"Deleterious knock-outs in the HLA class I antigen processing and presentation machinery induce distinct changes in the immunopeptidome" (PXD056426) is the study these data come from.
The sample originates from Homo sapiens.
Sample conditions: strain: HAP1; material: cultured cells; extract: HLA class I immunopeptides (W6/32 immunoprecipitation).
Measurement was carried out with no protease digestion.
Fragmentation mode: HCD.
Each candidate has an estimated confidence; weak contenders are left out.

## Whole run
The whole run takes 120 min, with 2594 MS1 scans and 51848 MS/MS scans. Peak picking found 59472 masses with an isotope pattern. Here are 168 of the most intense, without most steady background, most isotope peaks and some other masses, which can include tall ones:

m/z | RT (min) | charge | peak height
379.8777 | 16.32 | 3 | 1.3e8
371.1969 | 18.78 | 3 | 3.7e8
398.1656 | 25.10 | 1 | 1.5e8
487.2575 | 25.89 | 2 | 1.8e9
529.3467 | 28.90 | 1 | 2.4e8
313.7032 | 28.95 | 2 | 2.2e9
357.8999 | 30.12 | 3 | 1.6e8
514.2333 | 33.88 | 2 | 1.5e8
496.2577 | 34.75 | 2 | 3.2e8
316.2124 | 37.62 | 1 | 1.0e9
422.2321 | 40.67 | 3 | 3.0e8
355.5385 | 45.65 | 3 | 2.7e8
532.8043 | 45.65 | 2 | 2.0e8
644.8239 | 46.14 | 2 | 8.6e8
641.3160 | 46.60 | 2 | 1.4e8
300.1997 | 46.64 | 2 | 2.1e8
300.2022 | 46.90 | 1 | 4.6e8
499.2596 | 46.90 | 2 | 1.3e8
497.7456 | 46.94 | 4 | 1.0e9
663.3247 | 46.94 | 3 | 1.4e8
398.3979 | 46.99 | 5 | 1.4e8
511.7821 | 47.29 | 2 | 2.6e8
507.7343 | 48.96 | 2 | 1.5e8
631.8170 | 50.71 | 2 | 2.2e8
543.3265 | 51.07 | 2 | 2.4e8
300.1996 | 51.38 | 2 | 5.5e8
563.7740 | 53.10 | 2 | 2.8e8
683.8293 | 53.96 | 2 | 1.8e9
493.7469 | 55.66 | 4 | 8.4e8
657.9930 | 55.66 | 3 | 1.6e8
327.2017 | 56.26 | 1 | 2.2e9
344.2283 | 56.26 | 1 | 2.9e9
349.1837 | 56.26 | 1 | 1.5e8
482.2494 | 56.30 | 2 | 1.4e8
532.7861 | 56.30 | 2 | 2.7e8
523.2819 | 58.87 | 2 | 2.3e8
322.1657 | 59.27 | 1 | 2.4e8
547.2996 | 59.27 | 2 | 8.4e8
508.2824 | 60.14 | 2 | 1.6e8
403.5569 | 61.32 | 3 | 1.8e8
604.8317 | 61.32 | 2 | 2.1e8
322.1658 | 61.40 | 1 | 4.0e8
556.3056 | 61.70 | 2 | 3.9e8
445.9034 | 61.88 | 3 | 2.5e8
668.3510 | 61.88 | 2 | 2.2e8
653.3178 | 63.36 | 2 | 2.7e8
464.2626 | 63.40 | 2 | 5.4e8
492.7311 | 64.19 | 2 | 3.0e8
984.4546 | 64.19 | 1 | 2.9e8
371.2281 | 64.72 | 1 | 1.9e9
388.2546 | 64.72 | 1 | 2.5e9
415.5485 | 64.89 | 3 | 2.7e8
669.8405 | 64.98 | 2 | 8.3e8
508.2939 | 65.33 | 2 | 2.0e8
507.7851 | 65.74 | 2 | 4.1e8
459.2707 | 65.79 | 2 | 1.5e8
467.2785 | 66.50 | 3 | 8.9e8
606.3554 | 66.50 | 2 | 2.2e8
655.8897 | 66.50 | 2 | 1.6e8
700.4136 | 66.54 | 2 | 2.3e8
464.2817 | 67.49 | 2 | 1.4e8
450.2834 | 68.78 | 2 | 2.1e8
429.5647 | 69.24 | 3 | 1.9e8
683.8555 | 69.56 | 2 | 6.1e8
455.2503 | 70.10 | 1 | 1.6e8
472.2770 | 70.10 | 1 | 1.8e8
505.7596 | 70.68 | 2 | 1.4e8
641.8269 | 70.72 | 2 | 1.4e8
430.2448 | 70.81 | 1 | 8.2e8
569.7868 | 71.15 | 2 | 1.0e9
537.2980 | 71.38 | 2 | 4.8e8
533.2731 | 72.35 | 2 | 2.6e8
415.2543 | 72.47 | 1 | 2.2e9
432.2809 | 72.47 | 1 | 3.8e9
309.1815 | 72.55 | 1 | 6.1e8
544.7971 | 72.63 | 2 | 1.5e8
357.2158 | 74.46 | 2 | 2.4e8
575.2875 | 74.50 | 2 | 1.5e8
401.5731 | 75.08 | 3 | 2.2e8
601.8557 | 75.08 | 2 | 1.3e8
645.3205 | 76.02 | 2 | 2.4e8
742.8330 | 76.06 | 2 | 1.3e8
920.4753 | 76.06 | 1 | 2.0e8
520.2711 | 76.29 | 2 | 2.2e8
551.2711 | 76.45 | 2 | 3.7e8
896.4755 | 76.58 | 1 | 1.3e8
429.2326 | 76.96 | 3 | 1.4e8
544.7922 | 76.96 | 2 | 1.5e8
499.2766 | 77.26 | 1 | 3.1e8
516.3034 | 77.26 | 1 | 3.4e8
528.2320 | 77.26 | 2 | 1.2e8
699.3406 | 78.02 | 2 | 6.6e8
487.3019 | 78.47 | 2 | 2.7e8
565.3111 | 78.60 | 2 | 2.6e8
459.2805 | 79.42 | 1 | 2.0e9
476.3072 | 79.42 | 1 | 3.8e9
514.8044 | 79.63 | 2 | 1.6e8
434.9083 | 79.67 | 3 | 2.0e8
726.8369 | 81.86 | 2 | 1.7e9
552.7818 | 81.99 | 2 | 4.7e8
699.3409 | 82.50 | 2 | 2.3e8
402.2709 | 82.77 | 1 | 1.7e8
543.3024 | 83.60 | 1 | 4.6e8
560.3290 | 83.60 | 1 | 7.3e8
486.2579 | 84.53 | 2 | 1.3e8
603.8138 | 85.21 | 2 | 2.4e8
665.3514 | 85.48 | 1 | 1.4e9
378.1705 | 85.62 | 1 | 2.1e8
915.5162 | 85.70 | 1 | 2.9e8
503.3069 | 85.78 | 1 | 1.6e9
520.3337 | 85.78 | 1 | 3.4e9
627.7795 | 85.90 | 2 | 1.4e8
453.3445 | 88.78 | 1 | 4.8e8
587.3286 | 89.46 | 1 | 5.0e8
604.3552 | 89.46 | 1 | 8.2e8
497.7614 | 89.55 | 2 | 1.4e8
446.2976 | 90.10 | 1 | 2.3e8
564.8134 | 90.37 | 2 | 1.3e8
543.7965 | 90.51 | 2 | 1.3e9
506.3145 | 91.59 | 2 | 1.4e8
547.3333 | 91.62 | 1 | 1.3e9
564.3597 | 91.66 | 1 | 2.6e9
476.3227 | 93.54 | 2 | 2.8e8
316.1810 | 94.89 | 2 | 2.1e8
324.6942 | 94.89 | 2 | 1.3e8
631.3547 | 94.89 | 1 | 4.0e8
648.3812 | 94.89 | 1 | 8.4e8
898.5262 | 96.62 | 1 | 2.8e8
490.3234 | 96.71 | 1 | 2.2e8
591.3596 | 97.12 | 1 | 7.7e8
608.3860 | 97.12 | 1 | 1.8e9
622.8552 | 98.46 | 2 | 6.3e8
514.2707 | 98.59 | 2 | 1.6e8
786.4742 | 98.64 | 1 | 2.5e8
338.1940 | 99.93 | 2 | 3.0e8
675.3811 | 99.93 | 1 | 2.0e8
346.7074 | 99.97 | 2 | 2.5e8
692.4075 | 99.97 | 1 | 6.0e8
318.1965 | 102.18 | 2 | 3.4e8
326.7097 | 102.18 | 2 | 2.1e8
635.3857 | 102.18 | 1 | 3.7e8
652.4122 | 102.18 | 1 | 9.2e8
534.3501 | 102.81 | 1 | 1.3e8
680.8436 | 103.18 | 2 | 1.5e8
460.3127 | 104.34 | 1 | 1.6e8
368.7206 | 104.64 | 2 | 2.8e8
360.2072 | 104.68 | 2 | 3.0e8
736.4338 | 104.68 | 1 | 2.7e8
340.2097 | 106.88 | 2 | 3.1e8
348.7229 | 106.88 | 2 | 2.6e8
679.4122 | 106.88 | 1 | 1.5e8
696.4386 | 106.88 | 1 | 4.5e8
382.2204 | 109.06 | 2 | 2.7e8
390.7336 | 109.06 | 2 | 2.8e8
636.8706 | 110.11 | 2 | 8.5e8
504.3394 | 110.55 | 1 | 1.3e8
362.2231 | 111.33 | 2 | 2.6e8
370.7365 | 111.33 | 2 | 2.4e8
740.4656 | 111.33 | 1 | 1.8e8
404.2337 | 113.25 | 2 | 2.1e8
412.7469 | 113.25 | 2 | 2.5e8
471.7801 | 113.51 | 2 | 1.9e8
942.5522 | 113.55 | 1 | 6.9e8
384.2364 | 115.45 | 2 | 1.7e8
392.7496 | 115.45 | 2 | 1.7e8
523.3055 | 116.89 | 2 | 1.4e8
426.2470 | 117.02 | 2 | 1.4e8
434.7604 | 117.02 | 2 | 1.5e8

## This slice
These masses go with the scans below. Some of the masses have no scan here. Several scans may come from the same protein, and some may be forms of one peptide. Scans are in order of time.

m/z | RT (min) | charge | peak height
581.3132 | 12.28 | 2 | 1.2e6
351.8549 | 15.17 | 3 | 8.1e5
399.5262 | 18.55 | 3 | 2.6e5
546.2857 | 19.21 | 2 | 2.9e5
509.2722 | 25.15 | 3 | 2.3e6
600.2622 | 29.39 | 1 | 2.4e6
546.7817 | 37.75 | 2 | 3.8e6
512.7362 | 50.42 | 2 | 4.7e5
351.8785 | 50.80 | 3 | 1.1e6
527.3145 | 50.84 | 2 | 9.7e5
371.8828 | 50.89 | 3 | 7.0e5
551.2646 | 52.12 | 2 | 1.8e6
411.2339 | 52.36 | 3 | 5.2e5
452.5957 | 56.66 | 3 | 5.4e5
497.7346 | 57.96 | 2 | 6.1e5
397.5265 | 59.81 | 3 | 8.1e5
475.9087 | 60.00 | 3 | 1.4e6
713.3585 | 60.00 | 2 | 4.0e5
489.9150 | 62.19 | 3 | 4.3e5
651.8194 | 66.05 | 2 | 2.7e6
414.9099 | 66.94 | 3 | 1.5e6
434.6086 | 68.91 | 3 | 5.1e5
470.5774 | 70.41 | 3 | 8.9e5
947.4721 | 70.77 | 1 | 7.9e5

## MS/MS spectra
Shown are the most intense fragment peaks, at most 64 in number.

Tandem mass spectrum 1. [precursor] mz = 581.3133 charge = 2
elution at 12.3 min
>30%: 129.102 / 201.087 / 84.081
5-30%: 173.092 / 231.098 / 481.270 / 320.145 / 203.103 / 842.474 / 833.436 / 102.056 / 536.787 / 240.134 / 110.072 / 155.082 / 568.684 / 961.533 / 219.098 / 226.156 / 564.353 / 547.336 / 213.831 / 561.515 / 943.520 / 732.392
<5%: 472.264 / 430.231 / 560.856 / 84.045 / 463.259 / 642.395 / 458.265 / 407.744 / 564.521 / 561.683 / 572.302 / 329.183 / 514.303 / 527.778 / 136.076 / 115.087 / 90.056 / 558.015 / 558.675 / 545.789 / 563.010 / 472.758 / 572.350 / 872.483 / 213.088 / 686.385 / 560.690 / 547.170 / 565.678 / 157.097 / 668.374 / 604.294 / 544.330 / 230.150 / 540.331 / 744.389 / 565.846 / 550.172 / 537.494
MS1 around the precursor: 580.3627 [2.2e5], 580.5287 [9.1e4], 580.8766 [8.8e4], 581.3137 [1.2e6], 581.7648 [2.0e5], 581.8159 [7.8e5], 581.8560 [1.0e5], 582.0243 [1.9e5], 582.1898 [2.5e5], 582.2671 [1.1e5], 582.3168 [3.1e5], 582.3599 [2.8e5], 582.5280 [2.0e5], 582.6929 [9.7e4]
ID: AEKTKQGVTEA
Reliability: 99%
Competing matches: none close
Matched peaks:
84.045  imm. E-H2O
84.081  imm. K-NH3
90.056  y1
102.056  imm. E
173.092  a2
201.087  b2
219.098  y2
320.145  y3
329.183  b3
430.231  b4
463.259  b9-H2O^2
472.264  b9^2
472.758  y9-NH3^2
481.270  y9^2
527.778  b10-H2O^2
536.787  b10^2
545.789  y10^2
572.302  precursor-H2O^2
604.294  y6
668.374  b6-H2O
686.385  b6
732.392  y7
833.436  y8
842.474  b8
943.520  b9
961.533  y9

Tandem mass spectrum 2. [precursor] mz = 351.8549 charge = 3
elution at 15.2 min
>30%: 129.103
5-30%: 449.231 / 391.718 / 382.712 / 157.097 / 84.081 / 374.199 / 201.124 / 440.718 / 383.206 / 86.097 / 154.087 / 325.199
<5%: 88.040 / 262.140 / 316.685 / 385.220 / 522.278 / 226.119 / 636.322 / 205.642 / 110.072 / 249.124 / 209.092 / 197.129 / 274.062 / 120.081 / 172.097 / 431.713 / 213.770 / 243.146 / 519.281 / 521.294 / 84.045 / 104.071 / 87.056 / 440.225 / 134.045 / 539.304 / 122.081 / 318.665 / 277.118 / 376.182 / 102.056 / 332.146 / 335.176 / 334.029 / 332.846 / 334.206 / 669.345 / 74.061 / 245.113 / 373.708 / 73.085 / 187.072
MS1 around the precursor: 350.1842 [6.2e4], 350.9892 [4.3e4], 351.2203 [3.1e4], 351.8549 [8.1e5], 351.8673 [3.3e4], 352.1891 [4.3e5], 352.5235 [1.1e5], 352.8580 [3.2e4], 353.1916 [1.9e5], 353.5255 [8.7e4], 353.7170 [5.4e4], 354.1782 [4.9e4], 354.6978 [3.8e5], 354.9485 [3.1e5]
ID: GVDIRHNKD
Reliability: 95%
Competing matches: none close
Matched peaks:
84.081  imm. K-NH3
86.097  imm. L/I
87.056  imm. N
88.040  imm. D
110.072  imm. H
129.103  a2
134.045  y1
157.097  b2
243.146  int NK
245.113  y2-NH3
262.140  y2
332.846  y8^3
335.176  y5^2
376.182  y3
382.712  y6-H2O^2
383.206  y6-NH3^2
385.220  int DIR
391.718  y6^2
440.225  y7-H2O^2
440.718  y7-NH3^2
449.231  y7^2
521.294  int IRHN
522.278  int DIRH
669.345  y5

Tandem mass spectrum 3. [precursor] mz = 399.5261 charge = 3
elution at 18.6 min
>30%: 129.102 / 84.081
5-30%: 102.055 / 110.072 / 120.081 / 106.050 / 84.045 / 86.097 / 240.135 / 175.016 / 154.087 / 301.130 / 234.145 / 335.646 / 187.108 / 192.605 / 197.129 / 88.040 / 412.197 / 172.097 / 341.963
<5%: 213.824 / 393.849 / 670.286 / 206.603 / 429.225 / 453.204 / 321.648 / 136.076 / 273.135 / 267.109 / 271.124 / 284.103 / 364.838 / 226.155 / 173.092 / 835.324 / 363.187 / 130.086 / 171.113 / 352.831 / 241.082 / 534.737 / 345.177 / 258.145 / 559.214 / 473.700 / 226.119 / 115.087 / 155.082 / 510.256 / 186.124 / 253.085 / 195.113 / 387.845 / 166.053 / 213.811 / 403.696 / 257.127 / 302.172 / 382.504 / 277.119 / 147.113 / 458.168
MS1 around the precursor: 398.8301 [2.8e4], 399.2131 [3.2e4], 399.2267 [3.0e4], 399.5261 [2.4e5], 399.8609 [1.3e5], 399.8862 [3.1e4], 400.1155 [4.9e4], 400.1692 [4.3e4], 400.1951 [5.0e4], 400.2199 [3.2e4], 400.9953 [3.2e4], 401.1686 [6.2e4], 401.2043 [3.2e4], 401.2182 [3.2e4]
ID: KYHEEFEKS
Reliability: 99%
Competing matches: none close
Matched peaks:
84.045  imm. E-H2O
84.081  imm. K-NH3
88.040  y1-H2O
102.055  imm. E
106.050  y1
110.072  imm. H
120.081  imm. F
136.076  imm. Y
173.092  y3-H2O^2
206.603  b3-NH3^2
234.145  y2
271.124  b4-NH3^2
335.646  b5-NH3^2
345.177  y3-H2O
363.187  y3
393.849  precursor-NH3^3
412.197  b3-NH3
429.225  b3
453.204  y7^2
473.700  b7-NH3^2
510.256  y4
534.737  y8^2
559.214  int YHEE
670.286  b5-NH3

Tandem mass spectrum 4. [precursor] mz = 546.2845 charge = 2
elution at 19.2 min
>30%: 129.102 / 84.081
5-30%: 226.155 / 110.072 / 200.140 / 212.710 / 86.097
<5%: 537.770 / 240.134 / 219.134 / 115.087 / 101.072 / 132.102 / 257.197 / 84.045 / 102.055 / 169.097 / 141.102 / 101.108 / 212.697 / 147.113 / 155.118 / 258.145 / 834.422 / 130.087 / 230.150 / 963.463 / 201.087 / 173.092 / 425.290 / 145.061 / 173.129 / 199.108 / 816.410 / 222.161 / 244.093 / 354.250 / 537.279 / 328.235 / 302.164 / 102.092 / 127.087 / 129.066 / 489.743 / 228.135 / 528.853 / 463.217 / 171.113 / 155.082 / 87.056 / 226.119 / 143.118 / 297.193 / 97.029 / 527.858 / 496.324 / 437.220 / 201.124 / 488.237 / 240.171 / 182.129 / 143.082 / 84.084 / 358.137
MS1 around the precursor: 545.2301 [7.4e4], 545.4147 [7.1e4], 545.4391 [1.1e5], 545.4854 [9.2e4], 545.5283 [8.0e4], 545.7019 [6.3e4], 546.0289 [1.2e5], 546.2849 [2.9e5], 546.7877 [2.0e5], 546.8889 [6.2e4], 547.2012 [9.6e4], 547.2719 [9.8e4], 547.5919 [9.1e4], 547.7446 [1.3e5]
ID: KEETKEAGSL
Reliability: 90%
Competing matches: none close
Matched peaks:
84.045  imm. E-H2O
84.081  imm. K-NH3
86.097  imm. L/I
101.108  a1
102.055  imm. E
132.102  y1
201.124  y2-H2O
219.134  y2
230.150  a2
240.134  b2-H2O
258.145  b2
437.220  b8^2
488.237  b4
537.279  precursor-H2O^2
537.770  precursor-NH3^2
816.410  b7
834.422  y8
963.463  y9

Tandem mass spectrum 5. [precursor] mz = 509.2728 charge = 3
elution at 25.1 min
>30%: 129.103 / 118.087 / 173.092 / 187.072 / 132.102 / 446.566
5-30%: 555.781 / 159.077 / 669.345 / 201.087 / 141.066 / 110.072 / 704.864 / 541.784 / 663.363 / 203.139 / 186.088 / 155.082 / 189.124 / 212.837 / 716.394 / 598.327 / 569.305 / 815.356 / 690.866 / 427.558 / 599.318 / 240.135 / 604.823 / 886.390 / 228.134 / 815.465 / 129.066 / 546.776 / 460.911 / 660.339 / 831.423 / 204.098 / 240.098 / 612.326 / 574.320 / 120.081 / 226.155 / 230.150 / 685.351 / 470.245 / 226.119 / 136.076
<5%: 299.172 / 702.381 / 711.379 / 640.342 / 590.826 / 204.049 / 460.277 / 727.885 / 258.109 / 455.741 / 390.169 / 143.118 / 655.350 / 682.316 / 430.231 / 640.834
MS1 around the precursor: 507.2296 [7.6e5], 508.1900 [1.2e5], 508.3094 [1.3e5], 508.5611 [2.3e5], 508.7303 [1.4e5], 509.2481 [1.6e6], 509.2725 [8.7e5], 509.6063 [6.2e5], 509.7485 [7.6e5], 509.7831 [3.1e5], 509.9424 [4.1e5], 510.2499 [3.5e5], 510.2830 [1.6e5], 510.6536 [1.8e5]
ID: AEKTKEQASHLGGAV
Reliability: 99%
Competing matches: none close
Matched peaks:
110.072  imm. H
118.087  y1
173.092  a2
186.088  int GGA
189.124  y2
201.087  b2
228.134  y3-H2O
299.172  int LGGA
430.231  b4
546.776  b10-H2O^2
555.781  b10^2
599.318  y12^2
612.326  b11^2
640.342  y7
640.834  b12^2
660.339  b13-H2O^2
663.363  y13^2
669.345  b13^2
704.864  b14^2
711.379  y8
727.885  y14^2
Looks chimeric with: GEEQNKEAL, 2+, precursor 509.25. Ions: y1 132.102, b2 187.072, y2 203.139, y4 460.277, y5 574.320, y6 702.381, b7 815.356, y7 831.423, b8 886.390

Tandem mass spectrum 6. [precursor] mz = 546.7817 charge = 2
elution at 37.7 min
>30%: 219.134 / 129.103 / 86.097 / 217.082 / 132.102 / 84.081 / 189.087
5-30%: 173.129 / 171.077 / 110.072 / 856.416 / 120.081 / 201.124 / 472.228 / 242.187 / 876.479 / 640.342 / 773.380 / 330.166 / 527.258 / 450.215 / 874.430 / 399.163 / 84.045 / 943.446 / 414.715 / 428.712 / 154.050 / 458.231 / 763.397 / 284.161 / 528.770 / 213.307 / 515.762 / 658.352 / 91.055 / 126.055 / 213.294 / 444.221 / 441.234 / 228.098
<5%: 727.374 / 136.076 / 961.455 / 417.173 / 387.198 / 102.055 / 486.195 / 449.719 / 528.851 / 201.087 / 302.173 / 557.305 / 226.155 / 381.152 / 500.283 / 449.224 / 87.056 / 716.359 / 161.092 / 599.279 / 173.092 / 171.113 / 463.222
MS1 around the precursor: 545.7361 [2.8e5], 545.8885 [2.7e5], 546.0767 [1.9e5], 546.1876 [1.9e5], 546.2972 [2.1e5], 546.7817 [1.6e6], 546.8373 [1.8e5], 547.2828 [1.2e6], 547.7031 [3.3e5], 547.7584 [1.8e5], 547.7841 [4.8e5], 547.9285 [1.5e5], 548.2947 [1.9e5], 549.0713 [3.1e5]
ID: SELKGGGSGTSL
Reliability: 99%
Competing matches: none close
Matched peaks:
84.045  imm. E-H2O
84.081  imm. K-NH3
86.097  imm. L/I
102.055  imm. E
132.102  y1
189.087  a2
201.124  y2-H2O
217.082  b2
219.134  y2
242.187  int LK
302.173  a3
330.166  b3
428.712  b10-H2O^2
441.234  b4-NH3
472.228  b11-H2O^2
716.359  b8
763.397  y9
773.380  b9
856.416  b10-H2O
874.430  b10
876.479  y10
943.446  b11-H2O
961.455  b11

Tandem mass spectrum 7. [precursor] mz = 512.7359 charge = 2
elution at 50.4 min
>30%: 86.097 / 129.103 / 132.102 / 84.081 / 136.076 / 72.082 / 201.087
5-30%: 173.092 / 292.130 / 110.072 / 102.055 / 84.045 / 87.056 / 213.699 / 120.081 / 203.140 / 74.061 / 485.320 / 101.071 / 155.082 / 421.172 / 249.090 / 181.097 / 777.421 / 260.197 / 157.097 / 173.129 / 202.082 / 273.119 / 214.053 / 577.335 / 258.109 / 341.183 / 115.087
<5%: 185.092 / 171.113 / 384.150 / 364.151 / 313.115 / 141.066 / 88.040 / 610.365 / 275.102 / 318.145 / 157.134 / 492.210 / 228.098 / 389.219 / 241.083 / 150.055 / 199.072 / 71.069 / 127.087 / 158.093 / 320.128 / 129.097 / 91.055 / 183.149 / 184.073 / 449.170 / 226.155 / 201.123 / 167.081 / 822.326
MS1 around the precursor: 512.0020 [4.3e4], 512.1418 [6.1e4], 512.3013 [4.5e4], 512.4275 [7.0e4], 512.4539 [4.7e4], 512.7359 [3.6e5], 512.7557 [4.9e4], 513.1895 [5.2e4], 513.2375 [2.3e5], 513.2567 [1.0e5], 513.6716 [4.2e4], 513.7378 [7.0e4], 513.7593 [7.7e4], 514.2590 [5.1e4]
ID: AEYQESNAL
Reliability: 95%
Competing matches: none close
Matched peaks:
84.045  imm. E-H2O
86.097  imm. L/I
87.056  imm. N
101.071  imm. Q
102.055  imm. E
132.102  y1
136.076  imm. Y
173.092  a2
201.087  b2
203.140  y2
273.119  int SNA
364.151  b3
421.172  int EYQ
492.210  b4
822.326  b7

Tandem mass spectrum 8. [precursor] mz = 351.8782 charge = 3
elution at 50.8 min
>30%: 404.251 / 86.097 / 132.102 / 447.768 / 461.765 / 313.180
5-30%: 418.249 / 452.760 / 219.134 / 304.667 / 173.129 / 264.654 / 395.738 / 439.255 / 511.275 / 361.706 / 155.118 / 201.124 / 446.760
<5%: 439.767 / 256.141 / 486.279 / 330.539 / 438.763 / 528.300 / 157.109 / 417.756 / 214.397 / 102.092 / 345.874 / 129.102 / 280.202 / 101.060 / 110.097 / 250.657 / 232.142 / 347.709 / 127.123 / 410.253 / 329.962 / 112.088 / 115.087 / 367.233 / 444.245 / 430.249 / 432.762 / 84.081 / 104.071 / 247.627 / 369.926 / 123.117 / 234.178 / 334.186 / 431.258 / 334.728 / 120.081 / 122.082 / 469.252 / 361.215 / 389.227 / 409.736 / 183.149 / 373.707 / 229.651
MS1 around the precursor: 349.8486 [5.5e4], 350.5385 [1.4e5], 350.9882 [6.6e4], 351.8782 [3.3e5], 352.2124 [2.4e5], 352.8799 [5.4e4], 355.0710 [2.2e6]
ID: RTNRPPLSL
Reliability: 99%
Competing matches: none close
Matched peaks:
86.097  imm. L/I
112.088  imm. R-NH3
132.102  y1
201.124  y2-H2O
219.134  y2
256.141  b4-NH3^2
264.654  b4^2
304.667  b5-NH3^2
313.180  b5^2
345.874  precursor-H2O^3
361.706  b6^2
409.736  b7-NH3^2
418.249  b7^2
452.760  b8-H2O^2
461.765  b8^2
469.252  int TNRP
511.275  b4-NH3
528.300  b4

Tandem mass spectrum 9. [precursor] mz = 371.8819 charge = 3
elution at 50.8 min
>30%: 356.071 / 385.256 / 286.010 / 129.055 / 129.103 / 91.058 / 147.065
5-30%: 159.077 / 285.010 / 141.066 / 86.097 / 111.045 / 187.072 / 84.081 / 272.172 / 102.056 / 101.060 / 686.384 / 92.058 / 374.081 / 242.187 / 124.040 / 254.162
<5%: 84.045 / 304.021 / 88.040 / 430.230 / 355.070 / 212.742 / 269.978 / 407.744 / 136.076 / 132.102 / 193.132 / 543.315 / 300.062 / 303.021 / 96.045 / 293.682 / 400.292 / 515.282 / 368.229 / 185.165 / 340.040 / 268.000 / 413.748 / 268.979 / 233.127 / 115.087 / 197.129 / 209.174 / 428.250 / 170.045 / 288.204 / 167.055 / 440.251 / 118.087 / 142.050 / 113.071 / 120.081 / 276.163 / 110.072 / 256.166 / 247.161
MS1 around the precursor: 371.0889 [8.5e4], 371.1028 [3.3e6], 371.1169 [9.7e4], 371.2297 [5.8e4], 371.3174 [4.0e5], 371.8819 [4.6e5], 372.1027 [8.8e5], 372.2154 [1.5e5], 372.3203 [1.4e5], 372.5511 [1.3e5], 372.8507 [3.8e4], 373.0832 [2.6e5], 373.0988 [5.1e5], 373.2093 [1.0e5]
ID: GEIKSVDPRL
Reliability: 99%
Competing matches: none close
Matched peaks:
84.045  imm. E-H2O
84.081  imm. K-NH3
86.097  imm. L/I
88.040  imm. D
102.056  imm. E
132.102  y1
159.077  a2
187.072  b2
193.132  y3^2
288.204  y2
368.229  y3-NH3
385.256  y3
407.744  y7^2
428.250  b4
430.230  int KSVD
515.282  b5
686.384  y6

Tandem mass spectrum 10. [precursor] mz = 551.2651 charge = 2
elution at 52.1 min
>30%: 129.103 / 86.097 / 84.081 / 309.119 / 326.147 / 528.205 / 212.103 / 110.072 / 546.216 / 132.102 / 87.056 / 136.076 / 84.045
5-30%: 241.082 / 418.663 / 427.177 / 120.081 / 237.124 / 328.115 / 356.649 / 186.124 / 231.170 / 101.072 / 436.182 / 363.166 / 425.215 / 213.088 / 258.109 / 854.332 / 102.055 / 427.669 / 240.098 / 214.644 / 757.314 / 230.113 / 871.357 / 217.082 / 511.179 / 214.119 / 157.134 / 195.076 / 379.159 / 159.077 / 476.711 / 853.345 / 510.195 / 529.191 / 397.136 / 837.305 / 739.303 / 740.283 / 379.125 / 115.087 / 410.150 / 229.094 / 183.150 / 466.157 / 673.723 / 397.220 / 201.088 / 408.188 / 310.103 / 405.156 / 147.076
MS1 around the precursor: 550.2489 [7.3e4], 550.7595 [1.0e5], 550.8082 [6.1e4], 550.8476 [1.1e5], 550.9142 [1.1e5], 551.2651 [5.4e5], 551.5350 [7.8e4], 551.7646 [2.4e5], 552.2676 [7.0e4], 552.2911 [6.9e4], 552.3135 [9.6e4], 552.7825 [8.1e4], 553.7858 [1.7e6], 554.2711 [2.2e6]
ID: QESSNPNNVL
Reliability: 99%
Competing matches: none close
Matched peaks:
84.045  imm. E-H2O
86.097  imm. L/I
87.056  imm. N
101.072  a1
102.055  imm. E
132.102  y1
230.113  a2
231.170  y2
240.098  b2-H2O
241.082  b2-NH3
258.109  b2
326.147  int NPN
328.115  b3-NH3
425.215  int PNNV
528.205  b5-H2O
529.191  b5-NH3
546.216  b5
739.303  b7-H2O
740.283  b7-NH3
757.314  b7
853.345  b8-H2O
854.332  b8-NH3
871.357  b8

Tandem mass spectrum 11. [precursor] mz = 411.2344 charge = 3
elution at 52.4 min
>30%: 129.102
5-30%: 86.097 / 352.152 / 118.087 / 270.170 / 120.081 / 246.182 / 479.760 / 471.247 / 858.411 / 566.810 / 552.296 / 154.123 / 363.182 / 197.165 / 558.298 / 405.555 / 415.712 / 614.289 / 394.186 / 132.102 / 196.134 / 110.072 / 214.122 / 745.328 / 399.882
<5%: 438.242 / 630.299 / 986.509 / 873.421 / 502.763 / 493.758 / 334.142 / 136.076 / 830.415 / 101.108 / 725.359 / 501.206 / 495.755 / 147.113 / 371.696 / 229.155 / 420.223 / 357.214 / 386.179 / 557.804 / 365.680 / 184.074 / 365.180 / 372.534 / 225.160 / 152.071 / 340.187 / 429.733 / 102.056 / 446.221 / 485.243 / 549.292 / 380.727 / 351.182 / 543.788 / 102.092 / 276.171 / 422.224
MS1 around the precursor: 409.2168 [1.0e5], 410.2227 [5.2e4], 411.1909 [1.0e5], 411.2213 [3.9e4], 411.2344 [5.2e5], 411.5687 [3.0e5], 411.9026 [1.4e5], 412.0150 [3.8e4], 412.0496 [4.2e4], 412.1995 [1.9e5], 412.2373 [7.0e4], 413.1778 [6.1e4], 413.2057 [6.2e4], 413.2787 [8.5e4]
ID: KLDDRNPFKV
Reliability: 99%
Competing matches: none close
Matched peaks:
86.097  imm. L/I
101.108  a1
118.087  y1
120.081  imm. F
225.160  b2-NH3
229.155  y2-NH3
246.182  y2
340.187  b3-NH3
357.214  b3
363.182  b6-NH3^2
371.696  b6^2
380.727  y6^2
386.179  int DRN
405.555  precursor-NH3^3
420.223  b7^2
429.733  y7-NH3^2
438.242  y7^2
485.243  b8-NH3^2
493.758  b8^2
495.755  y8^2
501.206  int DDRN
543.788  y9-NH3^2
549.292  b9-NH3^2
552.296  y9^2
557.804  b9^2
725.359  b6-NH3
986.509  b8

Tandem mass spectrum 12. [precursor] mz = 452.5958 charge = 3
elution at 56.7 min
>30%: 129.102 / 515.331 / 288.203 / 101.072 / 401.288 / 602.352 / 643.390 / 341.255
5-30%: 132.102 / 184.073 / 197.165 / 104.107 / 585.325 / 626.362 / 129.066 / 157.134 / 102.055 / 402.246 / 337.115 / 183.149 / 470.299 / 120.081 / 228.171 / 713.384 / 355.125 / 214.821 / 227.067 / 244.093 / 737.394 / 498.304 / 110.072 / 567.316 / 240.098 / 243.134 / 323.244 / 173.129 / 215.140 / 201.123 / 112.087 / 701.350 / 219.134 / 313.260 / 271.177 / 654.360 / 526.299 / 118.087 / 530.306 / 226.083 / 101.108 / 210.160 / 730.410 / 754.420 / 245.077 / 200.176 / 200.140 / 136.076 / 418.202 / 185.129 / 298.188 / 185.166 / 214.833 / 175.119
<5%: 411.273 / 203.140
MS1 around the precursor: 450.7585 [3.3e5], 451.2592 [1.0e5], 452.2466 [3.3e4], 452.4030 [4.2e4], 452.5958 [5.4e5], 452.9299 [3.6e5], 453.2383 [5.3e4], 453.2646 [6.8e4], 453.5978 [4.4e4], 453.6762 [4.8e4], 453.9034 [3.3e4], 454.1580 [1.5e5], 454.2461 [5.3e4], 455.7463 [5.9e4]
ID: KVLEDQQNIRL
Reliability: 99%
Competing matches: none close
Matched peaks:
101.072  imm. Q
101.108  a1
102.055  imm. E
112.087  imm. R-NH3
132.102  y1
200.176  a2
210.160  b2-H2O
215.140  int LE-CO
227.067  int ED-H2O
228.171  b2
243.134  int LE
244.093  int DQ
245.077  int ED
271.177  y2-NH3
288.203  y2
313.260  a3
323.244  b3-H2O
341.255  b3
401.288  y3
470.299  b4
498.304  y4-NH3
515.331  y4
567.316  b5-H2O
585.325  b5
626.362  y5-NH3
643.390  y5
713.384  b6
754.420  y6-NH3

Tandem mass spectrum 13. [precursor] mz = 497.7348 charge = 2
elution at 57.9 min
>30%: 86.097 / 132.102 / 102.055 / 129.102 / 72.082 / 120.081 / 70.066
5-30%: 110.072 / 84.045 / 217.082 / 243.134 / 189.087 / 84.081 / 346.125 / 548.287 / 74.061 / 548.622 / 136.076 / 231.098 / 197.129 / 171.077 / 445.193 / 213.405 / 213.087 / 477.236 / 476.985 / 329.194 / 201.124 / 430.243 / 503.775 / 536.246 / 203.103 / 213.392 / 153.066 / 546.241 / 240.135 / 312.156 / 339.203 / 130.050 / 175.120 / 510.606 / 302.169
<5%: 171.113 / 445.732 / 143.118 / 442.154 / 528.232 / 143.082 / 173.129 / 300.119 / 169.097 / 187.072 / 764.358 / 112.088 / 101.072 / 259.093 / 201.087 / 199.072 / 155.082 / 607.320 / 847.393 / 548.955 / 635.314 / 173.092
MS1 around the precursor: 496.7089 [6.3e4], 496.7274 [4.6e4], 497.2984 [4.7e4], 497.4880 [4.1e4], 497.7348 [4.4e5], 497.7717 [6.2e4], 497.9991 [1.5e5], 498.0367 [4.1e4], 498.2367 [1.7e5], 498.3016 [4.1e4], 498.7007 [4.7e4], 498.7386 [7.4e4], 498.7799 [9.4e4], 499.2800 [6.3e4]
ID: SEEVTSTEL
Reliability: 98%
Competing matches: none close
Matched peaks:
72.082  imm. V
74.061  imm. T
84.045  imm. E-H2O
86.097  imm. L/I
102.055  imm. E
132.102  y1
189.087  a2
199.072  b2-H2O
217.082  b2
243.134  y2-H2O
346.125  b3
445.193  b4
528.232  b5-H2O
546.241  b5

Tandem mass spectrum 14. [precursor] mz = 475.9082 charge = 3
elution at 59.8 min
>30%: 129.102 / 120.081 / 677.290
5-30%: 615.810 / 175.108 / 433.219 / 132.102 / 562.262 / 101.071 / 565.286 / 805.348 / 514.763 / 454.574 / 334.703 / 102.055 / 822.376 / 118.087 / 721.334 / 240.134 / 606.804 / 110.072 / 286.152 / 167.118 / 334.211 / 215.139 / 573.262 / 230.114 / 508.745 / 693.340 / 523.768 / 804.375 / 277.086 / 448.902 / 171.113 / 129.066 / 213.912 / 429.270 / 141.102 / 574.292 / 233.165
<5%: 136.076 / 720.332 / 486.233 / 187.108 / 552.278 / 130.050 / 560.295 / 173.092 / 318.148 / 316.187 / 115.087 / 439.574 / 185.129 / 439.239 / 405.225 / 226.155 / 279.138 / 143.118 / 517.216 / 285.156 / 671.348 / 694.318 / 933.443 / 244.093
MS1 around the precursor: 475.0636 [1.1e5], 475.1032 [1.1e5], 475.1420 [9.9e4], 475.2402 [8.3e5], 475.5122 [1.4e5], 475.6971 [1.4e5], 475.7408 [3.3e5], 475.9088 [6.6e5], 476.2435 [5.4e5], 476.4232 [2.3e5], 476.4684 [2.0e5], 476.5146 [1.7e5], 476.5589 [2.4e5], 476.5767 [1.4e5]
ID: REFEDQKLTM[Oxidation]L
Reliability: 99%
Competing matches: none close
Matched peaks:
101.071  imm. Q
102.055  imm. E
120.081  imm. F
132.102  y1
215.139  y2-CH4SO
279.138  y2
286.152  b2
316.187  y3-CH4SO
405.225  a3
429.270  y4-CH4SO
433.219  b3
454.574  precursor-CH4SO^3
514.763  b8-H2O^2
523.768  b8^2
562.262  b4
565.286  b9-H2O^2
574.292  b9^2
677.290  b5
805.348  b6
933.443  b7

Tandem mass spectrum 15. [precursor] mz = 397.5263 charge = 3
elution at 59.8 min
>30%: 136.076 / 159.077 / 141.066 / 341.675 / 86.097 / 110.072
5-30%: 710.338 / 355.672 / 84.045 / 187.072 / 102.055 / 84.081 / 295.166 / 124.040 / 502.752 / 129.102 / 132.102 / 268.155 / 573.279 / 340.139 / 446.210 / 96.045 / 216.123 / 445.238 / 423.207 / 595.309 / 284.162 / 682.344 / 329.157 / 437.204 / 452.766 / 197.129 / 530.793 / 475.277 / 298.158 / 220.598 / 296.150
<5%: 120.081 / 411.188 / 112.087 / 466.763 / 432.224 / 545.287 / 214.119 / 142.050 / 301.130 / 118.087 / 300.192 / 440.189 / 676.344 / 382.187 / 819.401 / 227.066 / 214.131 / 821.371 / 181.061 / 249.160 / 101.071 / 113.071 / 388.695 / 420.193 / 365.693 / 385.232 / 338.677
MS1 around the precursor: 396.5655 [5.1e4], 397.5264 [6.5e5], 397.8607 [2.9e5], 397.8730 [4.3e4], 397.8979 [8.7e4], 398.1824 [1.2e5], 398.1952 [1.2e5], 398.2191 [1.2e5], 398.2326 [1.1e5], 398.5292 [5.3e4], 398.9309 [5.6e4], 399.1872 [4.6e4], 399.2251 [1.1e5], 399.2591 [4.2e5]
ID: GEDGRPFHYL
Reliability: 99%
Competing matches: none close
Matched peaks:
84.045  imm. E-H2O
86.097  imm. L/I
102.055  imm. E
110.072  imm. H
112.087  imm. R-NH3
120.081  imm. F
132.102  y1
136.076  imm. Y
159.077  a2
187.072  b2
214.131  int GR
295.166  y2
301.130  int HY
329.157  int DGR
338.677  y5^2
382.187  int PFH
432.224  y3
440.189  b8-NH3^2
445.238  y7^2
502.752  y8^2
676.344  y5

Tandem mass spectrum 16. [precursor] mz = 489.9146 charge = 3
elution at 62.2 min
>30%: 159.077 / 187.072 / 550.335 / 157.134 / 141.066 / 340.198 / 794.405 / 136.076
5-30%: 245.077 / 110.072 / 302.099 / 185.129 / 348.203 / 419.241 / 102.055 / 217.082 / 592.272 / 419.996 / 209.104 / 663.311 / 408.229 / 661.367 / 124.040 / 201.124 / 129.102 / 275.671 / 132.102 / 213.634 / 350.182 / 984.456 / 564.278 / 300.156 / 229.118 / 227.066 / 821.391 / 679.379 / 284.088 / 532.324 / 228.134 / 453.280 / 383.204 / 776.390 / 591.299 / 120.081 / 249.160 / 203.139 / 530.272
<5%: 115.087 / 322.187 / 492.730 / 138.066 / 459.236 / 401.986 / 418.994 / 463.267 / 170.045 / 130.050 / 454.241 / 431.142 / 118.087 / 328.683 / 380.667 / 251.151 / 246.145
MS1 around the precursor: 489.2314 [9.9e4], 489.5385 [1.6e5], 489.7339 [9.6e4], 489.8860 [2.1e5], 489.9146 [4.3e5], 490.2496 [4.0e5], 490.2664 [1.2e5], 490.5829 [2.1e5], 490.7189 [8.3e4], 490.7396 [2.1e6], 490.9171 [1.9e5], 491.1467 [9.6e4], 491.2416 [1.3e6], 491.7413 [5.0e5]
ID: ALADIYTEHAHQV
Reliability: 99%
Competing matches: none close
Matched peaks:
102.055  imm. E
110.072  imm. H
118.087  y1
136.076  imm. Y
157.134  a2
185.129  b2
228.134  y2-H2O
229.118  y2-NH3
246.145  y2
383.204  y3
454.241  y4
492.730  y8^2
591.299  y5
821.391  y7
984.456  y8
Looks chimeric with: GEDEPLHAL, 2+, precursor 490.74. Ions: y1 132.102, b2 187.072, y2 203.139, b3 302.099, y3 340.198, b4 431.142, y4 453.280, y5 550.335, y6 679.379, y7 794.405

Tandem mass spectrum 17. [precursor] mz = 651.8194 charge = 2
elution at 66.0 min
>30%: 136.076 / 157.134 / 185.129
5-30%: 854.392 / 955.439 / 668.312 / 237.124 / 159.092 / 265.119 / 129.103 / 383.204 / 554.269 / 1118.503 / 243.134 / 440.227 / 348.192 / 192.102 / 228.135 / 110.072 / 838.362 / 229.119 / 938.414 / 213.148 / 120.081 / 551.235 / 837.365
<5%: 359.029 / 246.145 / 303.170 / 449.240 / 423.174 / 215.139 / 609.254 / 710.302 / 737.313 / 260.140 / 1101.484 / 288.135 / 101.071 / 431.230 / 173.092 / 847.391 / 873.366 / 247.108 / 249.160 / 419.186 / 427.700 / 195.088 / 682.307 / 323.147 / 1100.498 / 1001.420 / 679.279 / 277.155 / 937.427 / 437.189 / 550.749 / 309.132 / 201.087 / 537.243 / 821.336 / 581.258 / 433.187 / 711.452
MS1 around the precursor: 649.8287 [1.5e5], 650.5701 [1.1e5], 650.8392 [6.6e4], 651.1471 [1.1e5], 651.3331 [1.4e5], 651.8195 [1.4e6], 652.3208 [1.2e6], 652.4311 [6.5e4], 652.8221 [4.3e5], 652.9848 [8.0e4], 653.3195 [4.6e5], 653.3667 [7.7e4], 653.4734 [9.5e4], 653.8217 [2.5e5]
ID: ALYTWNNGHQV
Reliability: 99%
Competing matches: none close
Matched peaks:
101.071  imm. Q
110.072  imm. H
136.076  imm. Y
157.134  a2
159.092  imm. W
185.129  b2
195.088  int GH
228.135  y2-H2O
229.119  y2-NH3
237.124  int YT-CO
246.145  y2
247.108  int YT-H2O
249.160  int LY-CO
260.140  int TW-CO
265.119  int YT
277.155  int LY
288.135  int TW
309.132  int NGH
323.147  int GHQ
348.192  b3
383.204  y3
419.186  y7-NH3^2
423.174  int NNGH
427.700  y7^2
431.230  b4-H2O
437.189  int NGHQ
440.227  y4
449.240  b4
537.243  y5-NH3
550.749  y9-H2O^2
554.269  y5
668.312  y6
837.365  y7-NH3
854.392  y7
937.427  y8-H2O
938.414  y8-NH3
955.439  y8
1100.498  y9-H2O
1101.484  y9-NH3
1118.503  y9

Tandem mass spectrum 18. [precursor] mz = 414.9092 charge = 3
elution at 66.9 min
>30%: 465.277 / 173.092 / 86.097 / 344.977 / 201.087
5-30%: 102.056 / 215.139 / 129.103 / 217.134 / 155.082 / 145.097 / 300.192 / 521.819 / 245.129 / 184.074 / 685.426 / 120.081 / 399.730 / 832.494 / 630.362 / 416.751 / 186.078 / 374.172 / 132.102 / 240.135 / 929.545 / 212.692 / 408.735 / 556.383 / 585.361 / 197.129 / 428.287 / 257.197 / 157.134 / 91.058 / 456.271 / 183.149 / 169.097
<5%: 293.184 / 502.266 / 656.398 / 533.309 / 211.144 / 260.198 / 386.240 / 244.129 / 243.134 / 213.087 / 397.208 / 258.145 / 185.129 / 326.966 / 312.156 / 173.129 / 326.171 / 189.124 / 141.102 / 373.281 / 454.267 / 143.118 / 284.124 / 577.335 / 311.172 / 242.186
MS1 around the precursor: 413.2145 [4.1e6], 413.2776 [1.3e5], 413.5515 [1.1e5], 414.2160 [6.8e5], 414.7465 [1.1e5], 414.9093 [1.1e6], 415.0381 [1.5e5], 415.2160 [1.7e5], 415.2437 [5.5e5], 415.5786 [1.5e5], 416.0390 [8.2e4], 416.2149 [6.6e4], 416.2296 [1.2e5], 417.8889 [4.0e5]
ID: AEIPFEKKPAL
Reliability: 99%
Competing matches: none close
Matched peaks:
86.097  imm. L/I
102.056  imm. E
120.081  imm. F
132.102  y1
141.102  int PA-CO
169.097  int PA
173.092  a2
183.149  int IP-CO
185.129  y2-H2O
201.087  b2
211.144  int IP
215.139  int EI-CO
217.134  int PF-CO
240.135  int EK-H2O
243.134  int EI
245.129  int PF
257.197  int KK
258.145  int EK
300.192  y3
374.172  int PFE
386.240  int EKK
416.751  y7^2
428.287  y4
456.271  y8-H2O^2
465.277  y8^2
502.266  int PFEK
521.819  y9^2
533.309  int FEKK
556.383  y5
577.335  y10-H2O^2
630.362  int PFEKK
685.426  y6
832.494  y7
929.545  y8

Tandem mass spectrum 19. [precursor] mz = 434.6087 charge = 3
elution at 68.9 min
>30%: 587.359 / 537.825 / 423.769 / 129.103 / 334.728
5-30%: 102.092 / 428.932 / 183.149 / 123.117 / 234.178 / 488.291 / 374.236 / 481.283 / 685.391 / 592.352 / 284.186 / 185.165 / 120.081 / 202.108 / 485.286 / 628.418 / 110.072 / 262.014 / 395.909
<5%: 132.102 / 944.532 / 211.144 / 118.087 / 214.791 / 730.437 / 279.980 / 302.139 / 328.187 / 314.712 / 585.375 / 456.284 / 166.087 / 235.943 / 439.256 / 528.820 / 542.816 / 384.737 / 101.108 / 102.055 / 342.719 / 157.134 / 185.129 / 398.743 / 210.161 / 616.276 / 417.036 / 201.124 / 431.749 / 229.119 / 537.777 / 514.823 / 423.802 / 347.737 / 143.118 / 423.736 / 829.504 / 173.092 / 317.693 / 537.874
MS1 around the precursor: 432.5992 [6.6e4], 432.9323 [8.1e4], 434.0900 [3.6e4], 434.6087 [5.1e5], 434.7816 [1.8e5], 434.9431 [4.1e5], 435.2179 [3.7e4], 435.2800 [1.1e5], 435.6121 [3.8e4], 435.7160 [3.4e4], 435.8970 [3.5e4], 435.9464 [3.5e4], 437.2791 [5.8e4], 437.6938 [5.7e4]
ID: KVIDVGRRFLV
Reliability: 99%
Competing matches: none close
Matched peaks:
101.108  a1
118.087  y1
120.081  imm. F
201.124  int ID-CO
210.161  b2-H2O
211.144  b2-NH3
229.119  int ID
328.187  int VID
374.236  y6^2
384.737  b7^2
423.769  y7^2
428.932  precursor-NH3^3
439.256  b4-NH3
456.284  b4
481.283  y8^2
528.820  y9-H2O^2
537.825  y9^2
587.359  y10^2
730.437  y6-NH3
829.504  y7-NH3
944.532  y8-NH3

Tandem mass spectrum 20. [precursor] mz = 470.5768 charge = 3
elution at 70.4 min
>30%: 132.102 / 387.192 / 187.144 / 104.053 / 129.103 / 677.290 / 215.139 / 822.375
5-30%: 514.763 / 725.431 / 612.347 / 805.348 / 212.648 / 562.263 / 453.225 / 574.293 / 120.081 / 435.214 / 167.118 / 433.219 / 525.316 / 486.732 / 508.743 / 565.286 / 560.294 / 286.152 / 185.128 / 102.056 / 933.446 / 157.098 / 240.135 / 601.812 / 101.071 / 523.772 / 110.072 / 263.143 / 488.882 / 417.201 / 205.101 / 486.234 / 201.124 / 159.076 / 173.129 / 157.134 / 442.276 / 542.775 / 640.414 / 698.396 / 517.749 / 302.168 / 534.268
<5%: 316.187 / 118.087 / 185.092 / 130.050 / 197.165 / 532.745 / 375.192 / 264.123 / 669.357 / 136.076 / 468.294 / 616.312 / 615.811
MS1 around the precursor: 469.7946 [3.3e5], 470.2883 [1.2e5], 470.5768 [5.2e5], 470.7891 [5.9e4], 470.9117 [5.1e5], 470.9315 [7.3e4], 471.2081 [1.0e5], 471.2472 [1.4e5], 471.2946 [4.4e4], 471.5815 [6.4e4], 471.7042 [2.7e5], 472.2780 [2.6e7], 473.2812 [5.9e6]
Against scan 14, this peptide measures about 15.99 Da lighter. The peaks in common include that scan's b3, b4, b5, b6, b7, b8^2, b9^2 and y1. Shifted by that mass: scan 14's y2 to 263.143.
ID: REFEDQKLTML
Reliability: 99%
Competing matches: none close
Matched peaks:
101.071  imm. Q
102.056  imm. E
104.053  imm. M
120.081  imm. F
132.102  y1
263.143  y2
286.152  b2
433.219  b3
514.763  b8-H2O^2
523.772  b8^2
534.268  a4
562.263  b4
565.286  b9-H2O^2
574.293  b9^2
677.290  b5
805.348  b6
933.446  b7

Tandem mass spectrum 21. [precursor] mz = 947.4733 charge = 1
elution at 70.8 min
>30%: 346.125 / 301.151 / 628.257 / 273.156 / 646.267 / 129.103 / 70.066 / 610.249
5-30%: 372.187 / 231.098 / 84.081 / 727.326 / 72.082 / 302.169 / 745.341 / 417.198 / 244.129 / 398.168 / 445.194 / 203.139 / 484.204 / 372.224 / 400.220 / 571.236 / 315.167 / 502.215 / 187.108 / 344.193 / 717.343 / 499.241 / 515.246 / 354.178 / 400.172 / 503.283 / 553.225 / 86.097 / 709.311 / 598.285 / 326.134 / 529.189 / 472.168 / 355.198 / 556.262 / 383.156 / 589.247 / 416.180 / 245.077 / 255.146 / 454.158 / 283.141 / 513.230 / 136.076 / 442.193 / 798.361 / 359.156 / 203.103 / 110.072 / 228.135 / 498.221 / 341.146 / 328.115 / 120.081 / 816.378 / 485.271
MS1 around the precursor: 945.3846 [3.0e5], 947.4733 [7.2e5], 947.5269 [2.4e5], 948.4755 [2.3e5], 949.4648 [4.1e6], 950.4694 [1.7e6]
ID: TEDVGSGVAL
Reliability: 99%
Competing matches: none close
Matched peaks:
72.082  imm. V
86.097  imm. L/I
203.103  a2
203.139  y2
228.135  int GVA
231.098  b2
244.129  int VGS
301.151  int VGSG
315.167  int SGVA
346.125  b3
359.156  int DVGS
417.198  a4
445.194  b4
484.204  b5-H2O
485.271  y6-H2O
502.215  b5
503.283  y6
571.236  b6-H2O
589.247  b6
628.257  b7-H2O
646.267  b7
717.343  a8
727.326  b8-H2O
745.341  b8
798.361  b9-H2O
816.378  b9

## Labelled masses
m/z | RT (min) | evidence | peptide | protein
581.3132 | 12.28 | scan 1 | AEKTKQGVTEA | SNCB
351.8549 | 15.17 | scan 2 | GVDIRHNKD | RPL18
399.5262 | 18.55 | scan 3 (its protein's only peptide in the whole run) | KYHEEFEKS | LASP1 (rests on one peptide)
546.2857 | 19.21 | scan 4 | KEETKEAGSL | KDM3B
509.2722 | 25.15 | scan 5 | AEKTKEQASHLGGAV | SNCB
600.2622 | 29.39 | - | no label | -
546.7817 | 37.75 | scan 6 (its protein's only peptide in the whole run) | SELKGGGSGTSL | RNF169 (rests on one peptide)
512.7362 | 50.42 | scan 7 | AEYQESNAL | PFAS
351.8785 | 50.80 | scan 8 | RTNRPPLSL | RPL18
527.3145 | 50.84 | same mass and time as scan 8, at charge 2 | RTNRPPLSL | RPL18
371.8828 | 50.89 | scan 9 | GEIKSVDPRL | KDM3B
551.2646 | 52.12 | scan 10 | QESSNPNNVL | PFAS
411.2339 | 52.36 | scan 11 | KLDDRNPFKV | WASHC4
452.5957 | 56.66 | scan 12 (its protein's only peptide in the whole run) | KVLEDQQNIRL | FBXO32 (rests on one peptide)
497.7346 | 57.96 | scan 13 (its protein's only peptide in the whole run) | SEEVTSTEL | ZNF516 (rests on one peptide)
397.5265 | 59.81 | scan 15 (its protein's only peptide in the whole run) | GEDGRPFHYL | MRPS9 (rests on one peptide)
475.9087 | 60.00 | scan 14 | REFEDQKLTM[Oxidation]L | METTL6
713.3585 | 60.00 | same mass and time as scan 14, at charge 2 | REFEDQKLTM[Oxidation]L | METTL6
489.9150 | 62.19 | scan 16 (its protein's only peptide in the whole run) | ALADIYTEHAHQV | WDR1 (rests on one peptide)
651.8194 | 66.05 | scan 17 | ALYTWNNGHQV | OLFM2
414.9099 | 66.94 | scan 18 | AEIPFEKKPAL | CDC5L
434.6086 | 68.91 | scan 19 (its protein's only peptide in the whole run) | KVIDVGRRFLV | PFKFB3 (rests on one peptide)
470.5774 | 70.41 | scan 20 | REFEDQKLTML | METTL6
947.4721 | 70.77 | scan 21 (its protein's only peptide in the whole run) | TEDVGSGVAL | AMDHD2 (rests on one peptide)

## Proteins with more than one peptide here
- Scans 1 and 5: 2 peptides of Beta-synuclein (SNCB, Q16143). These scans cover residues 19-29 and 56-70 of its 134 residues.
- Scans 2 and 8: 2 peptides of Large ribosomal subunit protein eL18 (RPL18, Q07020). These scans cover residues 2-10 and 55-63 of its 188 residues.
- Scans 4 and 9: 2 peptides of Lysine-specific demethylase 3B (KDM3B, Q7LBC6). These scans cover residues 237-246 and 1234-1243 of its 1761 residues.
- Scans 7 and 10: 2 peptides of Phosphoribosylformylglycinamidine synthase (PFAS, O15067). These scans cover residues 258-267 and 557-565 of its 1338 residues.